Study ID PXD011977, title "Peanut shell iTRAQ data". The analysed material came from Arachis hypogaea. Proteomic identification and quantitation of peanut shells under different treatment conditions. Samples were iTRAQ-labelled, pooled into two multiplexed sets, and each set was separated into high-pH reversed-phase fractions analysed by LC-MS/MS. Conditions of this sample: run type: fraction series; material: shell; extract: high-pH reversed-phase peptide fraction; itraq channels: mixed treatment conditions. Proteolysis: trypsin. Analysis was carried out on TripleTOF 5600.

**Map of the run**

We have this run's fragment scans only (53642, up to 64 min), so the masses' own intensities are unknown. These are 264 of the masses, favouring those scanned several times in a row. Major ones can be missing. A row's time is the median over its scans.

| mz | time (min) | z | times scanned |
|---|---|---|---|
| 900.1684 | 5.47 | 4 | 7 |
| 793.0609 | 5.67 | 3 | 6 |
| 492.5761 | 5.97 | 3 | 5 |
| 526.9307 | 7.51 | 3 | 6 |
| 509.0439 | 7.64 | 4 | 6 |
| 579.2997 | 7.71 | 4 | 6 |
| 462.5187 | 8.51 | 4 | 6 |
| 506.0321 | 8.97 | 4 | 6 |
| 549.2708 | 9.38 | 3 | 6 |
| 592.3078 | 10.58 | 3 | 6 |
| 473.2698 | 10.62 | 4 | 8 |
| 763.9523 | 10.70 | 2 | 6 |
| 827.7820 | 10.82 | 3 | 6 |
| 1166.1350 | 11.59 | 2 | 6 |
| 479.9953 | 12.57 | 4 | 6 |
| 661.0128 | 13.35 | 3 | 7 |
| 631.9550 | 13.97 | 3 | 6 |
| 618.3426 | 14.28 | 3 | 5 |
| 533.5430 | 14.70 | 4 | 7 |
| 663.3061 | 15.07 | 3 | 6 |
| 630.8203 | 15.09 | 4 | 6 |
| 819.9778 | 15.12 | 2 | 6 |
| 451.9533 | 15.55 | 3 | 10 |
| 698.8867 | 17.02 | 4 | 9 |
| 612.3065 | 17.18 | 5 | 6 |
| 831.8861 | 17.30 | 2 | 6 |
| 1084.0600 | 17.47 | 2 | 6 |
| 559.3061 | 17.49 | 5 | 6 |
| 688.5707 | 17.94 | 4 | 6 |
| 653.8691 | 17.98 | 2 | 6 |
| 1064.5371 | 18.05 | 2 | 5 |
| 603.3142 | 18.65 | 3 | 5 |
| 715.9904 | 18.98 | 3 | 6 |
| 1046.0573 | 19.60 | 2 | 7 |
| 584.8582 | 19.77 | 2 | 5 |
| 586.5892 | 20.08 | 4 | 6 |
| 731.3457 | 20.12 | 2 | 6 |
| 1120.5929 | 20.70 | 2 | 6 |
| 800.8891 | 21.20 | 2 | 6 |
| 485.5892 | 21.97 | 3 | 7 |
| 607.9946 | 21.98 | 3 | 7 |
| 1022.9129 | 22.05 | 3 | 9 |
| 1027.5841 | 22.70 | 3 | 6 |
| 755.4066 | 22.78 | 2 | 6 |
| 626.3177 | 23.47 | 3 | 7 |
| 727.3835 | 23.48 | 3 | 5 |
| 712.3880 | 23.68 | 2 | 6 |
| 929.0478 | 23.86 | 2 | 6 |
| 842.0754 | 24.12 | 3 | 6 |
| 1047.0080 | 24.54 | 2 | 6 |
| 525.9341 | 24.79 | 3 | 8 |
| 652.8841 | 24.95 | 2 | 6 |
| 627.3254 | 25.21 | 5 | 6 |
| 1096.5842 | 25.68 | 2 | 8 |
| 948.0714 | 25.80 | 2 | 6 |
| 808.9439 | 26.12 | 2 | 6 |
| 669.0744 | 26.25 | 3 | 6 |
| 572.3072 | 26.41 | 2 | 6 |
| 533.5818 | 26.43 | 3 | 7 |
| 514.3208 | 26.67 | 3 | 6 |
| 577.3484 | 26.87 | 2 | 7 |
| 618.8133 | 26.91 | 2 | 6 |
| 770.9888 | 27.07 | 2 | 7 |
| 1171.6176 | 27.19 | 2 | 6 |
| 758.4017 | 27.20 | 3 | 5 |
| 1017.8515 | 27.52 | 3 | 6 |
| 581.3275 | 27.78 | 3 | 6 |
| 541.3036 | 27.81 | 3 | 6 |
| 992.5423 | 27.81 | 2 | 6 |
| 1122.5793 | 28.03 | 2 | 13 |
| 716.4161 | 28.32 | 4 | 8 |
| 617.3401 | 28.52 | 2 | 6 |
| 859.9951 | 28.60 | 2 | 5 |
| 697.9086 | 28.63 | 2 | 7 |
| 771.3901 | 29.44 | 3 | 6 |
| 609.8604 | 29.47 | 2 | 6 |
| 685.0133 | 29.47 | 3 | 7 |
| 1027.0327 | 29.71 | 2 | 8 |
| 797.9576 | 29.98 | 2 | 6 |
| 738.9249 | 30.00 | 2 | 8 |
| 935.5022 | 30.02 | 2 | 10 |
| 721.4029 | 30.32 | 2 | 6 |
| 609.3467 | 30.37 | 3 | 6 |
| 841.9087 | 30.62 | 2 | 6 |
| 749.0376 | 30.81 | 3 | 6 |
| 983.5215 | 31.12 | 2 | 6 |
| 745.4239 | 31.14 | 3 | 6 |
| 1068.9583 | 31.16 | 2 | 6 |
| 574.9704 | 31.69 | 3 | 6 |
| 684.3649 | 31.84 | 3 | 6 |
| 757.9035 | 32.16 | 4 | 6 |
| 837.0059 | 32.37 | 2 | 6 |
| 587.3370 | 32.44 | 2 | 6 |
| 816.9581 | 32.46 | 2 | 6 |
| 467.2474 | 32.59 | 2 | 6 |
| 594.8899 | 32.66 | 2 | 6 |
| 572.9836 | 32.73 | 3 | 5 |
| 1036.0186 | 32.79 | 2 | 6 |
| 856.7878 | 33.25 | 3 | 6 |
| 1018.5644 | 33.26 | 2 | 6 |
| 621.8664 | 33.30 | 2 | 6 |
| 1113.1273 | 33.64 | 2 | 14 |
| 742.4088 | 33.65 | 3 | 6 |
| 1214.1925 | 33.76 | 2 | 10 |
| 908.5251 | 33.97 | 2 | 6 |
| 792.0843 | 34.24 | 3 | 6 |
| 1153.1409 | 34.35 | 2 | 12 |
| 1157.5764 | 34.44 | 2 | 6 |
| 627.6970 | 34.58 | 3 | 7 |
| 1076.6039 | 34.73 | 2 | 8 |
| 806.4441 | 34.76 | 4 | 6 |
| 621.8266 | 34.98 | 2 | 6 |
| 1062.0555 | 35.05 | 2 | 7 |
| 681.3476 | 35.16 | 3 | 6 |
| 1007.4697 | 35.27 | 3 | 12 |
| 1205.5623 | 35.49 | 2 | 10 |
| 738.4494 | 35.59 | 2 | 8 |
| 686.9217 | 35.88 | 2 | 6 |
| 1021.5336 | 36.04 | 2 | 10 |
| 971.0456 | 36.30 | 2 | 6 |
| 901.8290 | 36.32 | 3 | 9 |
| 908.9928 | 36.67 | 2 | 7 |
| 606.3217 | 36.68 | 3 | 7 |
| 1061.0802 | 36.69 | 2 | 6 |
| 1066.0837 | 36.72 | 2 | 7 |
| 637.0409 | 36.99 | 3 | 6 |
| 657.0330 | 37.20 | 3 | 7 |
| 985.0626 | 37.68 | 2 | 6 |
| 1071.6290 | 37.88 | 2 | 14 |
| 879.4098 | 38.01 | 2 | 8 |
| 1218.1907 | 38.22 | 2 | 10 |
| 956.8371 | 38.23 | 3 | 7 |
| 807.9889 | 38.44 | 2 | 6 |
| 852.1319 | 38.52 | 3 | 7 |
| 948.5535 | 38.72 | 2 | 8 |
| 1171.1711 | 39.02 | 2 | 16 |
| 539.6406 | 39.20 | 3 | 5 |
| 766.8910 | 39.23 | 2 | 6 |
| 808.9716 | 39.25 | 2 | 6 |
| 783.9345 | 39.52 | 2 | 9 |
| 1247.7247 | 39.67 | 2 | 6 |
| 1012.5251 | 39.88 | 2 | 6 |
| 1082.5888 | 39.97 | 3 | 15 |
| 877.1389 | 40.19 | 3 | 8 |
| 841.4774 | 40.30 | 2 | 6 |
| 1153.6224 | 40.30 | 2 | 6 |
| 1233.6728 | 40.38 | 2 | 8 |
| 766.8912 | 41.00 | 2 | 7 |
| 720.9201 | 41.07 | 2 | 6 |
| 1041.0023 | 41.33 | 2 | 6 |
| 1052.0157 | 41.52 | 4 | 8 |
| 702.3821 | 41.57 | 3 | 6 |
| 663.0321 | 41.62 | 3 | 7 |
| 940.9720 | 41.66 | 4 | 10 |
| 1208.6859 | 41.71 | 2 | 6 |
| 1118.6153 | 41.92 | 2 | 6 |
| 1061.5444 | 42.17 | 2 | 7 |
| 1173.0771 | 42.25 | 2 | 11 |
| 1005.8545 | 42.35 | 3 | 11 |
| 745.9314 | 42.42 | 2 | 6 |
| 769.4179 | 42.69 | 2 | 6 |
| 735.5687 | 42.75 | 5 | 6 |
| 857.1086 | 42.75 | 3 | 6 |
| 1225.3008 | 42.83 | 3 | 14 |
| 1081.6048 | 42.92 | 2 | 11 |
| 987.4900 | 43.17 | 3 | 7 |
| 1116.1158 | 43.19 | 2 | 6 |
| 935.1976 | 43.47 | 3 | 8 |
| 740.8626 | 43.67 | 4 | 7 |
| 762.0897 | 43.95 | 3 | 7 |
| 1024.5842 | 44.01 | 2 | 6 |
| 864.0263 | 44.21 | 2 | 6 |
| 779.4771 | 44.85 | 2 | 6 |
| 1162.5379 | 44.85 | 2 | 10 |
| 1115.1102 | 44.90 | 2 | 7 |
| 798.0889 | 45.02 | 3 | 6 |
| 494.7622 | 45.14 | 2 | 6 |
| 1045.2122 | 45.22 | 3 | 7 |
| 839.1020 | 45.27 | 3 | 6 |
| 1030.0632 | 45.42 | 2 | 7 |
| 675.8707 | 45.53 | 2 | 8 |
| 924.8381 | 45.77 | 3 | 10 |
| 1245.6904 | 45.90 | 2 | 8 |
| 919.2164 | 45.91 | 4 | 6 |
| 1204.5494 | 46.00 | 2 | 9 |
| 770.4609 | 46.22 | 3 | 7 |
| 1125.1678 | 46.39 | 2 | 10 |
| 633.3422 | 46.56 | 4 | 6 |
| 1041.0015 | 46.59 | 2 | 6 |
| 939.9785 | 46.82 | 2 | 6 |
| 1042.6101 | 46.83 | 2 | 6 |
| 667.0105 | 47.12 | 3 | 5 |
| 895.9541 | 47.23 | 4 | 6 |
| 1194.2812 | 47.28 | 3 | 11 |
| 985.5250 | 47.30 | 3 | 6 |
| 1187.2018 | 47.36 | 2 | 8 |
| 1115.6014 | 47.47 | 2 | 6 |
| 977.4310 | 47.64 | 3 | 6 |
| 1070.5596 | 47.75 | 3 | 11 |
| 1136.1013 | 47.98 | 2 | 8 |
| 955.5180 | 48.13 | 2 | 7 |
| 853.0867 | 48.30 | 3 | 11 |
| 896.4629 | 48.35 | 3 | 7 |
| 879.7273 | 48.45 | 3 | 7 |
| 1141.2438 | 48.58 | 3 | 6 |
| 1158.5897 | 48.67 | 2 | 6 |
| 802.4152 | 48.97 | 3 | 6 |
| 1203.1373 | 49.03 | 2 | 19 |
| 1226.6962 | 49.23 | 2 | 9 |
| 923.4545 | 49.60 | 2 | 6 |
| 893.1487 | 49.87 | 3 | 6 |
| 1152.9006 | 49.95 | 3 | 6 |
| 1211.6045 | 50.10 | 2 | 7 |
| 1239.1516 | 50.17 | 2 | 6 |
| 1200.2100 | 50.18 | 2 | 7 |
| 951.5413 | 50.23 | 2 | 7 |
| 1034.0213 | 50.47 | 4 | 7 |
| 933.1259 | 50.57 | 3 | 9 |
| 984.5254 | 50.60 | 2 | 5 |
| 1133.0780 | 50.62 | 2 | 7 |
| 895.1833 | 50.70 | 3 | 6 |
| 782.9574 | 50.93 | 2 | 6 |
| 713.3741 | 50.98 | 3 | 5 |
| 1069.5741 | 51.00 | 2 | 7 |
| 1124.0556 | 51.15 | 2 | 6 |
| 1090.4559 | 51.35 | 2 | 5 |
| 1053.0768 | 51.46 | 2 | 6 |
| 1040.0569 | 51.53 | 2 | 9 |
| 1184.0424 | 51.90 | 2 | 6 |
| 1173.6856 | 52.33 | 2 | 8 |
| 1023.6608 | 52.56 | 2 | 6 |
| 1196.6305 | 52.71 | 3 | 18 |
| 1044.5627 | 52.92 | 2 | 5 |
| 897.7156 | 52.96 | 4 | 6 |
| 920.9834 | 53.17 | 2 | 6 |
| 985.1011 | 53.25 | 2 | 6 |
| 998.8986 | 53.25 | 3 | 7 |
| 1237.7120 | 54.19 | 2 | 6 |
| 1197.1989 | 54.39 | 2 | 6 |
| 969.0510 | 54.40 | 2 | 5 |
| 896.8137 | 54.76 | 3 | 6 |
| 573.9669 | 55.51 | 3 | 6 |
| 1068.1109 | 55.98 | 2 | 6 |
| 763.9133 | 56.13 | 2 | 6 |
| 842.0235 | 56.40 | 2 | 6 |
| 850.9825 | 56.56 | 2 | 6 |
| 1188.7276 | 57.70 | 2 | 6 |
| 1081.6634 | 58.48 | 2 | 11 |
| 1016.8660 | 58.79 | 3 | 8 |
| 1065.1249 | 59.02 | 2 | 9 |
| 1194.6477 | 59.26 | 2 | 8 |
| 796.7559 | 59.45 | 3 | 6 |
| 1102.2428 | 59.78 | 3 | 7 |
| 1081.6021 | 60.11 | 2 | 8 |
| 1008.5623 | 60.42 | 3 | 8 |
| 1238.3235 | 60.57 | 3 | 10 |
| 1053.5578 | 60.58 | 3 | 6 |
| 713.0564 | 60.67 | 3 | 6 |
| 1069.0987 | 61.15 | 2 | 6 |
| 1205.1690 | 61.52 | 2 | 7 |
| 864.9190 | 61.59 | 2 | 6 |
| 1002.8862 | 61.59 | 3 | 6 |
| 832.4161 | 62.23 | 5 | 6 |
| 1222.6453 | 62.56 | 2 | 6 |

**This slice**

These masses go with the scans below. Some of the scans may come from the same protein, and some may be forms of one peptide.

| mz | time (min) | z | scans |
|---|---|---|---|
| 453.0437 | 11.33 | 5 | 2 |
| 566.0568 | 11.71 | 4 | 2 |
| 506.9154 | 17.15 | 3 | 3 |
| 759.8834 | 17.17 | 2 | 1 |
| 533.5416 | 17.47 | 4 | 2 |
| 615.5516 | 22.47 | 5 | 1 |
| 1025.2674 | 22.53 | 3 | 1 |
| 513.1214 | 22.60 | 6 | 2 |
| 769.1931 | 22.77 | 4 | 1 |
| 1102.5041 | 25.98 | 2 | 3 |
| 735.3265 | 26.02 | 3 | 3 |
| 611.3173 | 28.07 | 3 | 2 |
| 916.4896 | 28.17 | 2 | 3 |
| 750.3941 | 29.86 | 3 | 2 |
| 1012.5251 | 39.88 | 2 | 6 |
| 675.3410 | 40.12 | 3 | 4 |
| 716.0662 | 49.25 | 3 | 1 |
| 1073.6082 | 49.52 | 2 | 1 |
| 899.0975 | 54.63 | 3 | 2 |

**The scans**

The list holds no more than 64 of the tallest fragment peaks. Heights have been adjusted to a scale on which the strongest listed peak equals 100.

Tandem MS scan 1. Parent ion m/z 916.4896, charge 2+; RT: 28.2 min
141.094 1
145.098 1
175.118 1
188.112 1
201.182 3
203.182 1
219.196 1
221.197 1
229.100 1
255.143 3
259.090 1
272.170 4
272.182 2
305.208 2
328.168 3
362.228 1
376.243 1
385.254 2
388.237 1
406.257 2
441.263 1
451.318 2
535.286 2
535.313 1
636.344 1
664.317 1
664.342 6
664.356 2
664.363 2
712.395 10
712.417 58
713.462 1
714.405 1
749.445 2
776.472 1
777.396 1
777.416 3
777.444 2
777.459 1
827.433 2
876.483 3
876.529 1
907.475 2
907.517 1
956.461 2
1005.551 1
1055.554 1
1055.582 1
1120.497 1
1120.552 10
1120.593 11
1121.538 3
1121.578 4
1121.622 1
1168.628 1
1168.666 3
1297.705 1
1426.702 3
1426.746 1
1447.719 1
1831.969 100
Interpreted peaks: 175.118 y1 +R, 272.170 y2 +P, 385.254 y3 +I, 712.417 y6 +PMV, 827.433 y7 +D, 1055.554 y9 +VE, 1168.628 y10 +I, 1297.705 y11 +E, 1426.746 y12 +E, 406.257 b1 +(+304.21)-T, 535.313 b2 +E, 664.342 b3 +E, 777.416 b4 +I, 876.483 b5 +V, 1005.551 b6 +E, 1120.552 b7 +D, 1447.719 b10 +PMV, 255.143 y2-NH3, 636.344 a3, 907.475 precursor-H2O++, 1831.969 precursor, 328.168 int(PMV)
ID: (+304.21)-TEEIVEDPMVIPR [99%]

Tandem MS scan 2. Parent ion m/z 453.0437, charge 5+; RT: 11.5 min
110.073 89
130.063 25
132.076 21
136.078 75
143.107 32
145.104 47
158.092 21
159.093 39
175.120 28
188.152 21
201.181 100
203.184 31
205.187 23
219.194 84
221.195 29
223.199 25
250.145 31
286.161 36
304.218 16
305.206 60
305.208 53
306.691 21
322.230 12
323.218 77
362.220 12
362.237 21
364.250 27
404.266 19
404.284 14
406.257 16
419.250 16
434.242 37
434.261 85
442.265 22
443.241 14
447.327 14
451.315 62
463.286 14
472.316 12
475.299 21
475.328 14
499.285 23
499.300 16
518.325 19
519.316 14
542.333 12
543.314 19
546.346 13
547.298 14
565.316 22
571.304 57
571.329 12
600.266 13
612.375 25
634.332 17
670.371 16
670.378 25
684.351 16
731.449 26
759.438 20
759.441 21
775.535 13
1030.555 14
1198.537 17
Interpreted peaks: 175.120 y1 +R, 547.298 y4 +IMQ, 684.351 y5 +H, 1198.537 y9, 404.284 b1 +(+304.21)-V, 518.325 b2 +N, 158.092 y1-NH3, 110.073 Imm-H
ID: (+304.21)-VNLK(+304.21)PC(+57.02)EQHIMQR [90%]

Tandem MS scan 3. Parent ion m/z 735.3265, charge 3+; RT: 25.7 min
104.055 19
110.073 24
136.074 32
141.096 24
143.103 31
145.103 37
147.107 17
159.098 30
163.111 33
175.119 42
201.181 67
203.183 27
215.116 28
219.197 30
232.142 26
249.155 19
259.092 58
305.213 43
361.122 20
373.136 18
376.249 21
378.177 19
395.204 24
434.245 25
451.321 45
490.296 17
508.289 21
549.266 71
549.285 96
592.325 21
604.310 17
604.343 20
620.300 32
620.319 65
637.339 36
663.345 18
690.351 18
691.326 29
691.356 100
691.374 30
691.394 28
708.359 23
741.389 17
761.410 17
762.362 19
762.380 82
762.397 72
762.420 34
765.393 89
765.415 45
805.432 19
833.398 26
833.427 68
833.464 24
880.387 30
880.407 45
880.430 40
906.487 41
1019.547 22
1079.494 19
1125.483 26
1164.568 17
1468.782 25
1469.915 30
Interpreted peaks: 175.119 y1 +R, 232.142 y2 +G, 395.204 y3 +Y, 508.289 y4 +L, 637.339 y5 +E, 708.359 y6 +A, 765.393 y7 +G, 880.407 y8 +D, 1125.483 y10 +NM, 549.285 b2 +(+304.21)-ED, 620.319 b3 +A, 691.356 b4 +A, 762.397 b5 +A, 833.427 b6 +A, 1079.494 b8 +MD, 215.116 y2-NH3, 378.177 y3-NH3, 620.300 y5-NH3, 690.351 y6-H2O, 592.325 a3, 805.432 a6, 373.136 int(DGAE), 104.055 Imm-M, 136.074 Imm-Y, 305.213 intact tag
ID: (+304.21)-EDAAAAMDNMDGAELYGR [99%]

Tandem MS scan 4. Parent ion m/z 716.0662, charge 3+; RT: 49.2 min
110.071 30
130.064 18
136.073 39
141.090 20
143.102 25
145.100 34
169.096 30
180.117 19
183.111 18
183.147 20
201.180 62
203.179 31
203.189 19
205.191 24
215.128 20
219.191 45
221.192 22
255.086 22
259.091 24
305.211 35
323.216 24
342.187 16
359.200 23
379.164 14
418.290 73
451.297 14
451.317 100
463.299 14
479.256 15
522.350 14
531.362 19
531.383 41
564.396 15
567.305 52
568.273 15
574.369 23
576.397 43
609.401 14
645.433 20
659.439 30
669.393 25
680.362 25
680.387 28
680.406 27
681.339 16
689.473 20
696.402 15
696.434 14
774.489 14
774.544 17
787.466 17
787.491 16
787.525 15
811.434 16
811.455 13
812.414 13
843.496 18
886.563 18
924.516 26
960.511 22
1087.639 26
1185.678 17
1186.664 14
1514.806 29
Interpreted peaks: 451.317 y1 +K(+304.21), 669.393 y3 +SM, 960.511 y5 +YQ, 680.362 y9++, 418.290 b1 +(+304.21)-L, 531.383 b2 +L, 659.439 b3 +Q, 787.491 b4 +Q, 886.563 b5 +V, 1087.639 b7 +SN, 136.073 Imm-Y, 305.211 intact tag
ID: (+304.21)-LLQQVSNVYQSMK(+304.21) [99%]

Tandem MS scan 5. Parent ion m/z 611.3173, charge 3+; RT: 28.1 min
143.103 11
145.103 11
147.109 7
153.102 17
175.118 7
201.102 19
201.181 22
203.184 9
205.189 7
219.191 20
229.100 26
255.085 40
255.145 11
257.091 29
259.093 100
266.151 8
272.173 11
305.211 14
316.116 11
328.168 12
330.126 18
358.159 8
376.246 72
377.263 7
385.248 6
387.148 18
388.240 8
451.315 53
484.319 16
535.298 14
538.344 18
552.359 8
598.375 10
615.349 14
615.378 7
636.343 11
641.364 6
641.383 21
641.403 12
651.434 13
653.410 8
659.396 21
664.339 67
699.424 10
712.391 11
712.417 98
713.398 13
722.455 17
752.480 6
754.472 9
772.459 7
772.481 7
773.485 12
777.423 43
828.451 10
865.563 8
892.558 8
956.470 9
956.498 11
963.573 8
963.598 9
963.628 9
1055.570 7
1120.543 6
The same neutral mass as scan 1, at another charge and at about the same time. Shared peaks include scan 1's b3, b4, y1, y2, y6 and y9.
Interpreted peaks: 175.118 y1 +R, 272.173 y2 +P, 484.319 y4 +VI, 712.417 y6 +PM, 956.498 y8 +ED, 1055.570 y9 +V, 535.298 b2 +(+304.21)-TE, 664.339 b3 +E, 777.423 b4 +I, 255.145 y2-NH3, 636.343 a3, 328.168 int(PMV), 305.211 intact tag
ID: (+304.21)-TEEIVEDPMVIPR [99%]

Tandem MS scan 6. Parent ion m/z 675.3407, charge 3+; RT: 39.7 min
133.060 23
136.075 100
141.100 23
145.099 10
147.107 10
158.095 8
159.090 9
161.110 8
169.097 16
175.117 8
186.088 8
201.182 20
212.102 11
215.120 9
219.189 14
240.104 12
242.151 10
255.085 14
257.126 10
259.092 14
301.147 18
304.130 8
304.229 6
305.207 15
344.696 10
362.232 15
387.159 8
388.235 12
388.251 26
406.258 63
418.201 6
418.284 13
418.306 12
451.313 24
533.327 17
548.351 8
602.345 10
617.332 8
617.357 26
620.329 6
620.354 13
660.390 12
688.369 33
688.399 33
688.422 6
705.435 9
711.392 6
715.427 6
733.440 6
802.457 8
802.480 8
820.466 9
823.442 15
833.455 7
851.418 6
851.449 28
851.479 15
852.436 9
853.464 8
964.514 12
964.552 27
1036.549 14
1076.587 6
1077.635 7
Interpreted peaks: 133.060 y1 +N, 301.147 y3 +PA, 406.258 b1 +(+304.21)-T, 617.357 b3 +PN, 688.399 b4 +A, 851.449 b5 +Y, 964.552 b6 +I, 1077.635 b7 +L, 186.088 y2-H2O, 833.455 b5-H2O, 136.075 Imm-Y
ID: (+304.21)-TPNAYILQQFENPAN [99%]

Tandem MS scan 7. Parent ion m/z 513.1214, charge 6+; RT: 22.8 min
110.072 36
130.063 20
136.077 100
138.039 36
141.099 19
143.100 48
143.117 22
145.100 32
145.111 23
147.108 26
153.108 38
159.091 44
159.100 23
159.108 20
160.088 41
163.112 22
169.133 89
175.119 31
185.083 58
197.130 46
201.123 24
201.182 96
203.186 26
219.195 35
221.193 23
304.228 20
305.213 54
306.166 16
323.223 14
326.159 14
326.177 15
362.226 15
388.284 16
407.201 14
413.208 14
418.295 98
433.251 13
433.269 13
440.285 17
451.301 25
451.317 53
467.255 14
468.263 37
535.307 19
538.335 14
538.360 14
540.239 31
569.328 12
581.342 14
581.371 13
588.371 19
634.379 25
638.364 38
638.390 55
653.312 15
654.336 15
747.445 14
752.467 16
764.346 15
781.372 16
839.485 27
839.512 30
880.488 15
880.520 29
Interpreted peaks: 451.317 y1 +K(+304.21), 588.371 y2 +H, 839.512 y5 +PGP, 418.295 b1 +(+304.21)-L, 581.371 b2 +Y, 638.390 b3 +G, 880.520 b5 +IE, 413.208 int(PVES), 110.072 Imm-H, 136.077 Imm-Y, 305.213 intact tag
ID: (+304.21)-LYGIEPVESPVLSGGK(+304.21)PGPHK(+304.21) [90%]

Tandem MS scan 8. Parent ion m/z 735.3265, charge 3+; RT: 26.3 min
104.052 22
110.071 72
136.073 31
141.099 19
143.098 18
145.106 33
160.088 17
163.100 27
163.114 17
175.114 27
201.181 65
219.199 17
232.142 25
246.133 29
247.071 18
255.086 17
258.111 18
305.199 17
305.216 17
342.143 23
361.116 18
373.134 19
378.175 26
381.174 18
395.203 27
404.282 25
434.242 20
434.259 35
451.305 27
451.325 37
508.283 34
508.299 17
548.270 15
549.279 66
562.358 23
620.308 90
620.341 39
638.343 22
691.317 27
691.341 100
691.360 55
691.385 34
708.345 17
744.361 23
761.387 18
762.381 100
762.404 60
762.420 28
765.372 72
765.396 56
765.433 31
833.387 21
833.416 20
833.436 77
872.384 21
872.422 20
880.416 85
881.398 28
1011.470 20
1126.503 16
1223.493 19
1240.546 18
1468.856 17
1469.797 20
Same precursor as scan 3. The peaks in common include scan 3's b4, b5, b6, y2, y3, y4, y7 and y8.
Interpreted peaks: 232.142 y2 +GR, 395.203 y3 +Y, 508.283 y4 +L, 765.396 y7 +GAE, 880.416 y8 +D, 1011.470 y9 +M, 1240.546 y11 +DN, 434.259 b1 +(+304.21)-E, 549.279 b2 +D, 620.308 b3 +A, 691.360 b4 +A, 762.404 b5 +A, 833.436 b6 +A, 378.175 y3-NH3, 246.133 y4-NH3++, 691.341 y6-NH3, 1223.493 y11-NH3, 258.111 int(DAA), 104.052 Imm-M, 136.073 Imm-Y, 305.216 intact tag
ID: (+304.21)-EDAAAAMDNMDGAELYGR [99%]

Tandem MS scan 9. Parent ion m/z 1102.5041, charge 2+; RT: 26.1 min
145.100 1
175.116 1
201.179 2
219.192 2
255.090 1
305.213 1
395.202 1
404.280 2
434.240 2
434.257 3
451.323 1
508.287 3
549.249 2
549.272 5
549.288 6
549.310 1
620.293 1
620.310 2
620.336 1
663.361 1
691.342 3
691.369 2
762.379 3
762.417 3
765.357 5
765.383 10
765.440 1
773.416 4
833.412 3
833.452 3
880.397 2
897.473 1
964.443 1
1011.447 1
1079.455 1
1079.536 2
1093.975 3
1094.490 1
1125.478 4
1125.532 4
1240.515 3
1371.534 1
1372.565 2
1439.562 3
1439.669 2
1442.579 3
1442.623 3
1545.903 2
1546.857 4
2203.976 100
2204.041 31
Same neutral mass as scan 3, at another charge and at about the same time. Shared peaks include scan 3's b5, b6, y1, y3, y4, y7, y8 and y10.
Interpreted peaks: 175.116 y1 +R, 395.202 y3 +YG, 508.287 y4 +L, 765.383 y7 +GAE, 880.397 y8 +D, 1011.447 y9 +M, 1125.478 y10 +N, 1240.515 y11 +D, 1371.534 y12 +M, 1442.623 y13 +A, 434.257 b1 +(+304.21)-E, 549.288 b2 +D, 620.310 b3 +A, 691.369 b4 +A, 762.379 b5 +A, 833.412 b6 +A, 620.293 y5-NH3, 691.342 y6-NH3, 663.361 a4, 1093.975 precursor-NH3++, 2203.976 precursor, 305.213 intact tag
ID: (+304.21)-EDAAAAMDNMDGAELYGR [99%]

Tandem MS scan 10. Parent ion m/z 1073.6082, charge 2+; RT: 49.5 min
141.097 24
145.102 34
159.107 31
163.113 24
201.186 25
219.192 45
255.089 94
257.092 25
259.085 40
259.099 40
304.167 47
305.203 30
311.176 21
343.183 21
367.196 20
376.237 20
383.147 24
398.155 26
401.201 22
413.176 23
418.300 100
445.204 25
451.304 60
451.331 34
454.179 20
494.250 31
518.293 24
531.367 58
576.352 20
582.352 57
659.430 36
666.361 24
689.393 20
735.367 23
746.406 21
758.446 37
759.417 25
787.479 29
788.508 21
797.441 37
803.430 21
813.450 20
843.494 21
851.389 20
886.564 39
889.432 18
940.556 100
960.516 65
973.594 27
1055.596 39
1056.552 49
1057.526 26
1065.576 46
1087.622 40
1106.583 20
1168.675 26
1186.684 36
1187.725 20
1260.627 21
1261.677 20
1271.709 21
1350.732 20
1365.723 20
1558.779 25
The same neutral mass as scan 4, at another charge and at about the same time. Shared peaks include that scan's b1, b3, b4, b5, b7 and y5.
Interpreted peaks: 582.352 y2 +MK(+304.21), 797.441 y4 +QS, 960.516 y5 +Y, 1260.627 y8 +SNV, 418.300 b1 +(+304.21)-L, 531.367 b2 +L, 659.430 b3 +Q, 787.479 b4 +Q, 886.564 b5 +V, 973.594 b6 +S, 1087.622 b7 +N, 1186.684 b8 +V, 1168.675 b8-H2O
ID: (+304.21)-LLQQVSNVYQSMK(+304.21) [99%]

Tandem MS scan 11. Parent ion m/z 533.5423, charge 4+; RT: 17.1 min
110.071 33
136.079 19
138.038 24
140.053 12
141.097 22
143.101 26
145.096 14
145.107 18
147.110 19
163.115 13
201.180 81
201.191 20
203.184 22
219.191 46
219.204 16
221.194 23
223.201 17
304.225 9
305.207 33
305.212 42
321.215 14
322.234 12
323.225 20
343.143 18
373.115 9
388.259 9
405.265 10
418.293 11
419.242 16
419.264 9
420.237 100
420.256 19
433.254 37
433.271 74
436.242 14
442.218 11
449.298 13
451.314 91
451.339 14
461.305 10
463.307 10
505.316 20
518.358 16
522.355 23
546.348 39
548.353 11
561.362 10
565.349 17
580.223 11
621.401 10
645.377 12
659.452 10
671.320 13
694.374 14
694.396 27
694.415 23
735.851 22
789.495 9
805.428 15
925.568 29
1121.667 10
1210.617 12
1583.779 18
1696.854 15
Interpreted peaks: 451.314 y1 +K(+304.21), 1210.617 y7, 671.320 y8++ +M, 735.851 y9++ +E, 1583.779 y10 +L, 1696.854 y11 +L, 433.271 b1 +(+304.21)-Q, 546.348 b2 +L, 518.358 a2, 305.212 intact tag
ID: (+304.21)-QLLEMEREEESK(+304.21) selected as M+2 [45%]

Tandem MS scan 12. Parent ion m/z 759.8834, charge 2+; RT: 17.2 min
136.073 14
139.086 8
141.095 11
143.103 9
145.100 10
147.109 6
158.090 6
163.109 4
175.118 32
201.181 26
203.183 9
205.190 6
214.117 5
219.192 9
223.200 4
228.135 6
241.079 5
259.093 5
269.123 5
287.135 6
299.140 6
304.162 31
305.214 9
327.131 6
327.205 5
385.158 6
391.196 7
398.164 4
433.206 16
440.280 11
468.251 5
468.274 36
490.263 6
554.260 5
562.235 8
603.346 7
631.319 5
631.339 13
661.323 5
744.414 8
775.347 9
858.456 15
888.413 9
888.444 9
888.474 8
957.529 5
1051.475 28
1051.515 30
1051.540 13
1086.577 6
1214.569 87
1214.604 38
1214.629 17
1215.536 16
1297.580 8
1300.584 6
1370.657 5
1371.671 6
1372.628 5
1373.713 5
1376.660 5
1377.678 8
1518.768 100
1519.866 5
Interpreted peaks: 175.118 y1 +R, 304.162 y2 +E, 433.206 y3 +E, 661.323 y5 +VE, 775.347 y6 +N, 888.444 y7 +L, 1051.515 y8 +Y, 468.274 b1 +(+304.21)-Y, 631.339 b2 +Y, 744.414 b3 +L, 858.456 b4 +N, 957.529 b5 +V, 1086.577 b6 +E, 158.090 y1-NH3, 287.135 y2-NH3, 440.280 a1, 603.346 a2, 1518.768 precursor, 327.205 int(LNV), 391.196 int(YLN), 490.263 int(YLNV), 136.073 Imm-Y, 305.214 intact tag
ID: (+304.21)-YYLNVEEER [99%]

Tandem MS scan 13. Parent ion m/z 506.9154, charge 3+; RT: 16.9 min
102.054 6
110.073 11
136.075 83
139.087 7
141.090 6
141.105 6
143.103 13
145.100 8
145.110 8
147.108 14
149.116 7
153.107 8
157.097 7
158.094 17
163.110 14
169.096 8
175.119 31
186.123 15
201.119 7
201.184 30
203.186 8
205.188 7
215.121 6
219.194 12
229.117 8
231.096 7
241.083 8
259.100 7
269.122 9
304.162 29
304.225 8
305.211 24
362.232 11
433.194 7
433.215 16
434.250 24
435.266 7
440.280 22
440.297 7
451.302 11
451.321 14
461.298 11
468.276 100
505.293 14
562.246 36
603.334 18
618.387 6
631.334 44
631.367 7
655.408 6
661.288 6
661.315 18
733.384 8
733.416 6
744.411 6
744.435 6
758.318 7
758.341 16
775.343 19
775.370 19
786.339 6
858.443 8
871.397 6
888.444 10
Same neutral mass as scan 12, at another charge and at about the same time. Recurring here: scan 12's b1, b2, y1, y2, y5 and y7.
Interpreted peaks: 175.119 y1 +R, 304.162 y2 +E, 562.246 y4 +EE, 661.315 y5 +V, 888.444 y7 +LN, 468.276 b1 +(+304.21)-Y, 631.334 b2 +Y, 158.094 y1-NH3, 758.341 y6-NH3, 440.280 a1, 229.117 int(VE), 102.054 Imm-E, 136.075 Imm-Y, 305.211 intact tag
ID: (+304.21)-YYLNVEEER [99%]

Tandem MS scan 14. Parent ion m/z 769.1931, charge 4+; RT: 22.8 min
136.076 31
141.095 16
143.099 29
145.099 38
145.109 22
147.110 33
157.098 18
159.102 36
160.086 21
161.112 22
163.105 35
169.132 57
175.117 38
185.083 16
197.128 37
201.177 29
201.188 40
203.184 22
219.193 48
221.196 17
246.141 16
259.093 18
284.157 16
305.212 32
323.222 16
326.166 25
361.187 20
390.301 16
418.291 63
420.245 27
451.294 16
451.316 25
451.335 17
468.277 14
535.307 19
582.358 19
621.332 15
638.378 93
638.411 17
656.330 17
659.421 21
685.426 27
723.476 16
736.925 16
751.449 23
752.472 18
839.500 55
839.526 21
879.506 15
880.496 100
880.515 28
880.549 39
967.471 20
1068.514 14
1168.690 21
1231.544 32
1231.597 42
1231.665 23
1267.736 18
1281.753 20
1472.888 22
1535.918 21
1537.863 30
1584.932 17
The same neutral mass as scan 7, at another charge and at about the same time. The peaks in common include scan 7's b1, b3, y1 and y5.
Interpreted peaks: 451.316 y1 +K(+304.21), 685.426 y3 +PH, 839.500 y5 +PG, 418.291 b1 +(+304.21)-L, 638.378 b3 +YG, 880.496 b5 +IE, 390.301 a1, 284.157 int(SPV), 136.076 Imm-Y, 305.212 intact tag
ID: (+304.21)-LYGIEPVESPVLSGGK(+304.21)PGPHK(+304.21) [90%]

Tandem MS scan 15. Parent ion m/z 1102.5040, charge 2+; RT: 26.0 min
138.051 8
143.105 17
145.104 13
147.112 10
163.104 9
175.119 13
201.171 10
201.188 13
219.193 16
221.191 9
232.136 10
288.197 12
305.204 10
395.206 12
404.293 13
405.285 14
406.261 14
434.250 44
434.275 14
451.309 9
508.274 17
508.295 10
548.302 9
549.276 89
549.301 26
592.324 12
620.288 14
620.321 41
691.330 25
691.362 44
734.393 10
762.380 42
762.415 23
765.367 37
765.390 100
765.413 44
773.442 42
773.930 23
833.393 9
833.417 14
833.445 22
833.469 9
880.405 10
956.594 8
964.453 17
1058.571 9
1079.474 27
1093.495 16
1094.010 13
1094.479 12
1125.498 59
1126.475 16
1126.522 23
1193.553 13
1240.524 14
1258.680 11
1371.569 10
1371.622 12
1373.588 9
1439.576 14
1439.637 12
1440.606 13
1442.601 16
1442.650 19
The same precursor as scan 9 and at about the same time. The peaks in common include scan 9's y1, y3, y4, y7, y8, y10, y11 and y13.
Interpreted peaks: 175.119 y1 +R, 232.136 y2 +G, 395.206 y3 +Y, 508.295 y4 +L, 765.390 y7 +GAE, 880.405 y8 +D, 1125.498 y10 +NM, 1240.524 y11 +D, 1371.569 y12 +M, 1442.601 y13 +A, 434.250 b1 +(+304.21)-E, 549.276 b2 +D, 620.321 b3 +A, 691.362 b4 +A, 762.380 b5 +A, 833.417 b6 +A, 964.453 b7 +M, 1193.553 b9 +DN, 1439.637 b11 +MD, 691.330 y6-NH3, 406.261 a1, 592.324 a3, 734.393 a5, 1093.495 precursor-H2O++
ID: (+304.21)-EDAAAAMDNMDGAELYGR [99%]

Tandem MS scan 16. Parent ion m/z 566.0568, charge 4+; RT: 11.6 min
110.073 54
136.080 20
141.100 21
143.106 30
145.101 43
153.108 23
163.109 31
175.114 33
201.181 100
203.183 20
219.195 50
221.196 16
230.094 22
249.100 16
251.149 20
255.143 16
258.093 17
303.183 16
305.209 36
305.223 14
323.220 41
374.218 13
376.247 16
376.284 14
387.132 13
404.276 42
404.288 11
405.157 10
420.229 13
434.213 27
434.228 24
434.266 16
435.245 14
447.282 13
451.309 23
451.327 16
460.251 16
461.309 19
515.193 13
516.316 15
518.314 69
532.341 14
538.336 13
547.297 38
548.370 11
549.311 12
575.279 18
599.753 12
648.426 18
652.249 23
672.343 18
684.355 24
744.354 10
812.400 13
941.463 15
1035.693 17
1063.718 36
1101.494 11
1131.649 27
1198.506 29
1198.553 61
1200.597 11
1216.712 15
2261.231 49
Same neutral mass as scan 2, in a different charge state and at about the same time. Shared peaks include scan 2's b1, b2, y4, y5 and y9.
Interpreted peaks: 303.183 y2 +QR, 434.213 y3 +M, 547.297 y4 +I, 684.355 y5 +H, 941.463 y7 +EQ, 1101.494 y8 +C(+57.02), 1198.553 y9 +P, 404.276 b1 +(+304.21)-V, 518.314 b2 +N, 1063.718 b4 +LK(+304.21), 376.284 a1, 2261.231 precursor, 387.132 int(PC(+57.02)E), 515.193 int(PC(+57.02)EQ), 652.249 int(PC(+57.02)EQH), 110.073 Imm-H, 305.209 intact tag
ID: (+304.21)-VNLK(+304.21)PC(+57.02)EQHIMQR [99%]

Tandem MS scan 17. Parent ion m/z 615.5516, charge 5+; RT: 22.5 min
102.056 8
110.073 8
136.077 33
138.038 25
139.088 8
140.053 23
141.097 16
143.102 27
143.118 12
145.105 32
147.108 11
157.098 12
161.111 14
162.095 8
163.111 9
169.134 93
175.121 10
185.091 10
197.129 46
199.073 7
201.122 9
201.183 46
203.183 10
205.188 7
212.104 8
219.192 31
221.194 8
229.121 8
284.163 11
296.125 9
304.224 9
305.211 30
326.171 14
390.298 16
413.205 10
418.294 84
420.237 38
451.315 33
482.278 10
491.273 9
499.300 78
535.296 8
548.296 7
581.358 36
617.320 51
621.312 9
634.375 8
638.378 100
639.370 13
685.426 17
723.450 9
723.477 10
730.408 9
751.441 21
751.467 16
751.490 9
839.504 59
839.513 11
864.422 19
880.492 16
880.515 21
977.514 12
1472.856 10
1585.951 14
Same neutral mass as scan 14, in a different charge state and at about the same time. Shared peaks include scan 14's b1, b3, b5, y1, y3 and y5.
Interpreted peaks: 451.315 y1 +K(+304.21), 685.426 y3 +PH, 839.504 y5 +PG, 1472.856 y9, 1585.951 y10 +L, 418.294 b1 +(+304.21)-L, 581.358 b2 +Y, 638.378 b3 +G, 751.467 b4 +I, 880.515 b5 +E, 390.298 a1, 326.171 int(EPV), 634.375 int(SGGK(+304.21)), 110.073 Imm-H, 136.077 Imm-Y, 305.211 intact tag
ID: (+304.21)-LYGIEPVESPVLSGGK(+304.21)PGPHK(+304.21) [99%]

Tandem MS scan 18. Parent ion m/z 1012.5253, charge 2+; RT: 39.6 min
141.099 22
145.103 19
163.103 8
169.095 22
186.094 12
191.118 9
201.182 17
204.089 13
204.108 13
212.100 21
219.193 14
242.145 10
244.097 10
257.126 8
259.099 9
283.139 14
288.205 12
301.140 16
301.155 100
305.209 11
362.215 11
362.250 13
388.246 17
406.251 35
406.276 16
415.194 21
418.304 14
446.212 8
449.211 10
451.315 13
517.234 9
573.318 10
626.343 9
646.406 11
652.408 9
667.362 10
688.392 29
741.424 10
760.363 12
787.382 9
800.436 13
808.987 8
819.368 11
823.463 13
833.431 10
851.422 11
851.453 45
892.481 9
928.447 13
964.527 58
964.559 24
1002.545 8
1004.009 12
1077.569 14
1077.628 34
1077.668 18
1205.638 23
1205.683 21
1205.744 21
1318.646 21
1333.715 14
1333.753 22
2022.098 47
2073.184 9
Same neutral mass as scan 6, at another charge and at about the same time. Shared peaks include that scan's b4, b5, b7 and y3.
Interpreted peaks: 301.155 y3 +PAN, 415.194 y4 +N, 819.368 y7 +QFE, 688.392 b4, 851.453 b5 +Y, 964.527 b6 +I, 1077.628 b7 +L, 1205.683 b8 +Q, 1333.753 b9 +Q, 283.139 y3-H2O, 1318.646 y11-H2O, 833.431 b5-H2O, 823.463 a5, 1004.009 precursor-NH3++
ID: (+304.21)-TPNAYILQQFENPAN [99%]

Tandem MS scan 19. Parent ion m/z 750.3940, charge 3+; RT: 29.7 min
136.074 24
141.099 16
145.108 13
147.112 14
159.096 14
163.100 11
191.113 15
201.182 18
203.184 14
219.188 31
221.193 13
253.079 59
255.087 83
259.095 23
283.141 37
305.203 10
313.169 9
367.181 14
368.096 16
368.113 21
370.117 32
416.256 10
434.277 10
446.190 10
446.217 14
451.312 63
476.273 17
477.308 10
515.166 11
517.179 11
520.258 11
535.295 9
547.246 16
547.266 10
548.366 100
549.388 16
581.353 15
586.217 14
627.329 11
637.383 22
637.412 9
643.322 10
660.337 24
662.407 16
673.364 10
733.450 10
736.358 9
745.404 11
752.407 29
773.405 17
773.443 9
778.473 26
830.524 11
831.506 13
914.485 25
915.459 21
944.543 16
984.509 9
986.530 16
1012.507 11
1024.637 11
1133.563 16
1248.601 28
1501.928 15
Interpreted peaks: 451.312 y1 +K(+304.21), 548.366 y2 +P, 662.407 y3 +N, 733.450 y4 +A, 944.543 y6 +NP, 547.246 b5, 660.337 b6 +I, 773.405 b7 +L, 1012.507 b9-NH3, 136.074 Imm-Y
ID: TPNAYILQQFENPANPK(+304.21) [99%]

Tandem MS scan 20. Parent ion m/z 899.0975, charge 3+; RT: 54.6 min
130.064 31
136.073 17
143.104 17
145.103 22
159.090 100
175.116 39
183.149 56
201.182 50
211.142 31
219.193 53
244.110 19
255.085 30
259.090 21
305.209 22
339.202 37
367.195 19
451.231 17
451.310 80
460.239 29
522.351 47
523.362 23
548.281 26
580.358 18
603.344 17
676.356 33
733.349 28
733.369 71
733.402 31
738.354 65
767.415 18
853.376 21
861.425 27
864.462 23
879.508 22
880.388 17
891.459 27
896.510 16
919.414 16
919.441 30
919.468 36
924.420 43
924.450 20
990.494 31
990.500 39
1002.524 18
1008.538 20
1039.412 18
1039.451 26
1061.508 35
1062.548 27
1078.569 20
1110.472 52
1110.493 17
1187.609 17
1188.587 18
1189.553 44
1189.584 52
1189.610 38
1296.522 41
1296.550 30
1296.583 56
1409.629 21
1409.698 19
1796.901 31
Interpreted peaks: 175.116 y1 +R, 451.231 y3 +FE, 738.354 y5 +TW, 853.376 y6 +D, 924.420 y7 +A, 1039.451 y8 +D, 1110.493 y9 +A, 1296.550 y10 +W, 1409.629 y11 +I, 676.356 b4, 733.369 b5 +G, 919.468 b6 +W, 990.494 b7 +A, 1189.584 b9 +AQ, 891.459 a6, 339.202 int(QPI), 159.090 Imm-W
ID: (+304.21)-GGEQGWAAQPIWADADTWFER [99%]

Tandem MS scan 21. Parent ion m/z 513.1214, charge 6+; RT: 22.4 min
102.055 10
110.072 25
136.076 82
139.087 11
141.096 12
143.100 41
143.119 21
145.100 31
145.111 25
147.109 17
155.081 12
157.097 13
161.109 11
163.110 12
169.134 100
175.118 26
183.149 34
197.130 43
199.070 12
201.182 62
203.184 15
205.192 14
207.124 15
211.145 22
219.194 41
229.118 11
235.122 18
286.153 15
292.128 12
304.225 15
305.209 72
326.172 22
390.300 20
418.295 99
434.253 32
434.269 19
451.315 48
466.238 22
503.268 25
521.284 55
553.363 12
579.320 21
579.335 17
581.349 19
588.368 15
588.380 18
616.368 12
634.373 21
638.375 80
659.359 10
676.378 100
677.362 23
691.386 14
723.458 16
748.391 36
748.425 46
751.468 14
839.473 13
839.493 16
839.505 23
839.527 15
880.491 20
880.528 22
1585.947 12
Same precursor as scan 7 and at about the same time. The peaks in common include scan 7's b1, b3, y1, y2 and y5.
Interpreted peaks: 451.315 y1 +K(+304.21), 588.380 y2 +H, 839.505 y5 +PGP, 1585.947 y10, 418.295 b1 +(+304.21)-L, 581.349 b2 +Y, 638.375 b3 +G, 751.468 b4 +I, 880.491 b5 +E, 390.300 a1, 553.363 a2, 634.373 int(SGGK(+304.21)), 102.055 Imm-E, 110.072 Imm-H, 136.076 Imm-Y, 305.209 intact tag
ID: (+304.21)-LYGIEPVESPVLSGGK(+304.21)PGPHK(+304.21) [90%]

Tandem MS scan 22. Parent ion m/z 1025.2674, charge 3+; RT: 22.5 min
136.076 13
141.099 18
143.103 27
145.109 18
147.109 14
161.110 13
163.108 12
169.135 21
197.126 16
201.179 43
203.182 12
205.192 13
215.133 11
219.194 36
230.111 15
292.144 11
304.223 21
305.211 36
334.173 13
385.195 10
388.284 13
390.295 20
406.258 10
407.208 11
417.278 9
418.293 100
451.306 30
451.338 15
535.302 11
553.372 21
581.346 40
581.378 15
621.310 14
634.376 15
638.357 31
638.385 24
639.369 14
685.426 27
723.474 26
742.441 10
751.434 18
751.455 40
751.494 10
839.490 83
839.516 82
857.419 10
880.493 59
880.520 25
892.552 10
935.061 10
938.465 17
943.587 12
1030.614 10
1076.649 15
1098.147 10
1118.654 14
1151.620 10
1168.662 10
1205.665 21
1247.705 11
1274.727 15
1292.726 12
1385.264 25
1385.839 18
Same neutral mass as scan 14, at another charge and at about the same time. The peaks in common include that scan's b1, b3, y3 and y5.
Interpreted peaks: 685.426 y3 +PHK(+304.21), 742.441 y4 +G, 839.516 y5 +P, 1385.839 y8 +GGK(+304.21), 935.061 y13++, 418.293 b1 +(+304.21)-L, 638.385 b3 +YG, 751.455 b4 +I, 880.520 b5 +E, 1076.649 b7 +PV, 1205.665 b8 +E, 1292.726 b9 +S, 390.295 a1, 553.372 a2, 334.173 int(YGI), 634.376 int(SGGK(+304.21)), 136.076 Imm-Y, 305.211 intact tag
ID: (+304.21)-LYGIEPVESPVLSGGK(+304.21)PGPHK(+304.21) [99%]

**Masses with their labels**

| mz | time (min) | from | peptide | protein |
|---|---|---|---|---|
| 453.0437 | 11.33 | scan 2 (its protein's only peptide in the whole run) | (+304.21)-VNLK(+304.21)PC(+57.02)EQHIMQR | Conglutin (Q647G9) (rests on one peptide) |
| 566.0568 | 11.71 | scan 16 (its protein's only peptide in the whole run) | (+304.21)-VNLK(+304.21)PC(+57.02)EQHIMQR | Conglutin (Q647G9) (rests on one peptide) |
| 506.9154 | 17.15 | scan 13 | (+304.21)-YYLNVEEER | Eukaryotic translation initiation factor 3 subunit A (A0A444YMJ1) |
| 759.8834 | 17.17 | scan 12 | (+304.21)-YYLNVEEER | Eukaryotic translation initiation factor 3 subunit A (A0A444YMJ1) |
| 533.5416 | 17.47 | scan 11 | (+304.21)-QLLEMEREEESK(+304.21) selected as M+2 (only a guess) | Eukaryotic translation initiation factor 3 subunit A (A0A444YMJ1), if the peptide is right |
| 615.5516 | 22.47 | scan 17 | (+304.21)-LYGIEPVESPVLSGGK(+304.21)PGPHK(+304.21) | Cysteine synthase (A0A445BK32) |
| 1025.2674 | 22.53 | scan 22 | (+304.21)-LYGIEPVESPVLSGGK(+304.21)PGPHK(+304.21) | Cysteine synthase (A0A445BK32) |
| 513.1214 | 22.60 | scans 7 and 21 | (+304.21)-LYGIEPVESPVLSGGK(+304.21)PGPHK(+304.21) | Cysteine synthase (A0A445BK32) |
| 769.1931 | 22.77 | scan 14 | (+304.21)-LYGIEPVESPVLSGGK(+304.21)PGPHK(+304.21) | Cysteine synthase (A0A445BK32) |
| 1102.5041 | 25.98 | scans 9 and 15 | (+304.21)-EDAAAAMDNMDGAELYGR | RRM domain-containing protein (A0A445CUG1) |
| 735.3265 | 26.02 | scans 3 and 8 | (+304.21)-EDAAAAMDNMDGAELYGR | RRM domain-containing protein (A0A445CUG1) |
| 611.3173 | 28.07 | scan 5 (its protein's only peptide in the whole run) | (+304.21)-TEEIVEDPMVIPR | anthranilate synthase (A0A444XUC6) (rests on one peptide) |
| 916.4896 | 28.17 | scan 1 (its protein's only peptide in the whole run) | (+304.21)-TEEIVEDPMVIPR | anthranilate synthase (A0A444XUC6) (rests on one peptide) |
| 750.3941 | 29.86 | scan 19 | TPNAYILQQFENPANPK(+304.21) | Cysteine synthase (A0A445BK32) |
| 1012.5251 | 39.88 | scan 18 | (+304.21)-TPNAYILQQFENPAN | Cysteine synthase (A0A445BK32) |
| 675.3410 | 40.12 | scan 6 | (+304.21)-TPNAYILQQFENPAN | Cysteine synthase (A0A445BK32) |
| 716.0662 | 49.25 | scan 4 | (+304.21)-LLQQVSNVYQSMK(+304.21) | Eukaryotic translation initiation factor 3 subunit A (A0A444YMJ1) |
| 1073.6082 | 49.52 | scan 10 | (+304.21)-LLQQVSNVYQSMK(+304.21) | Eukaryotic translation initiation factor 3 subunit A (A0A444YMJ1) |
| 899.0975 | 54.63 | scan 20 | (+304.21)-GGEQGWAAQPIWADADTWFER | RRM domain-containing protein (A0A445CUG1) |

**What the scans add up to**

- Scans 3, 8, 9, 15 and 20: 2 peptides of RRM domain-containing protein (Ahy_A06g029867, A0A445CUG1). These scans cover residues 269-286 and 300-320 of its 376 residues.
- Scans 4, 10, 12 and 13: 2 peptides of Eukaryotic translation initiation factor 3 subunit A (Ahy_B06g081995, A0A444YMJ1). These scans cover residues 454-466 and 796-804 of its 961 residues. Scan 11 may belong here too.
- Scans 6, 7, 14, 17, 18, 19, 21 and 22: 3 peptides of Cysteine synthase (Ahy_A09g044323, A0A445BK32). These scans cover residues 142-158 and 205-225 of its 325 residues.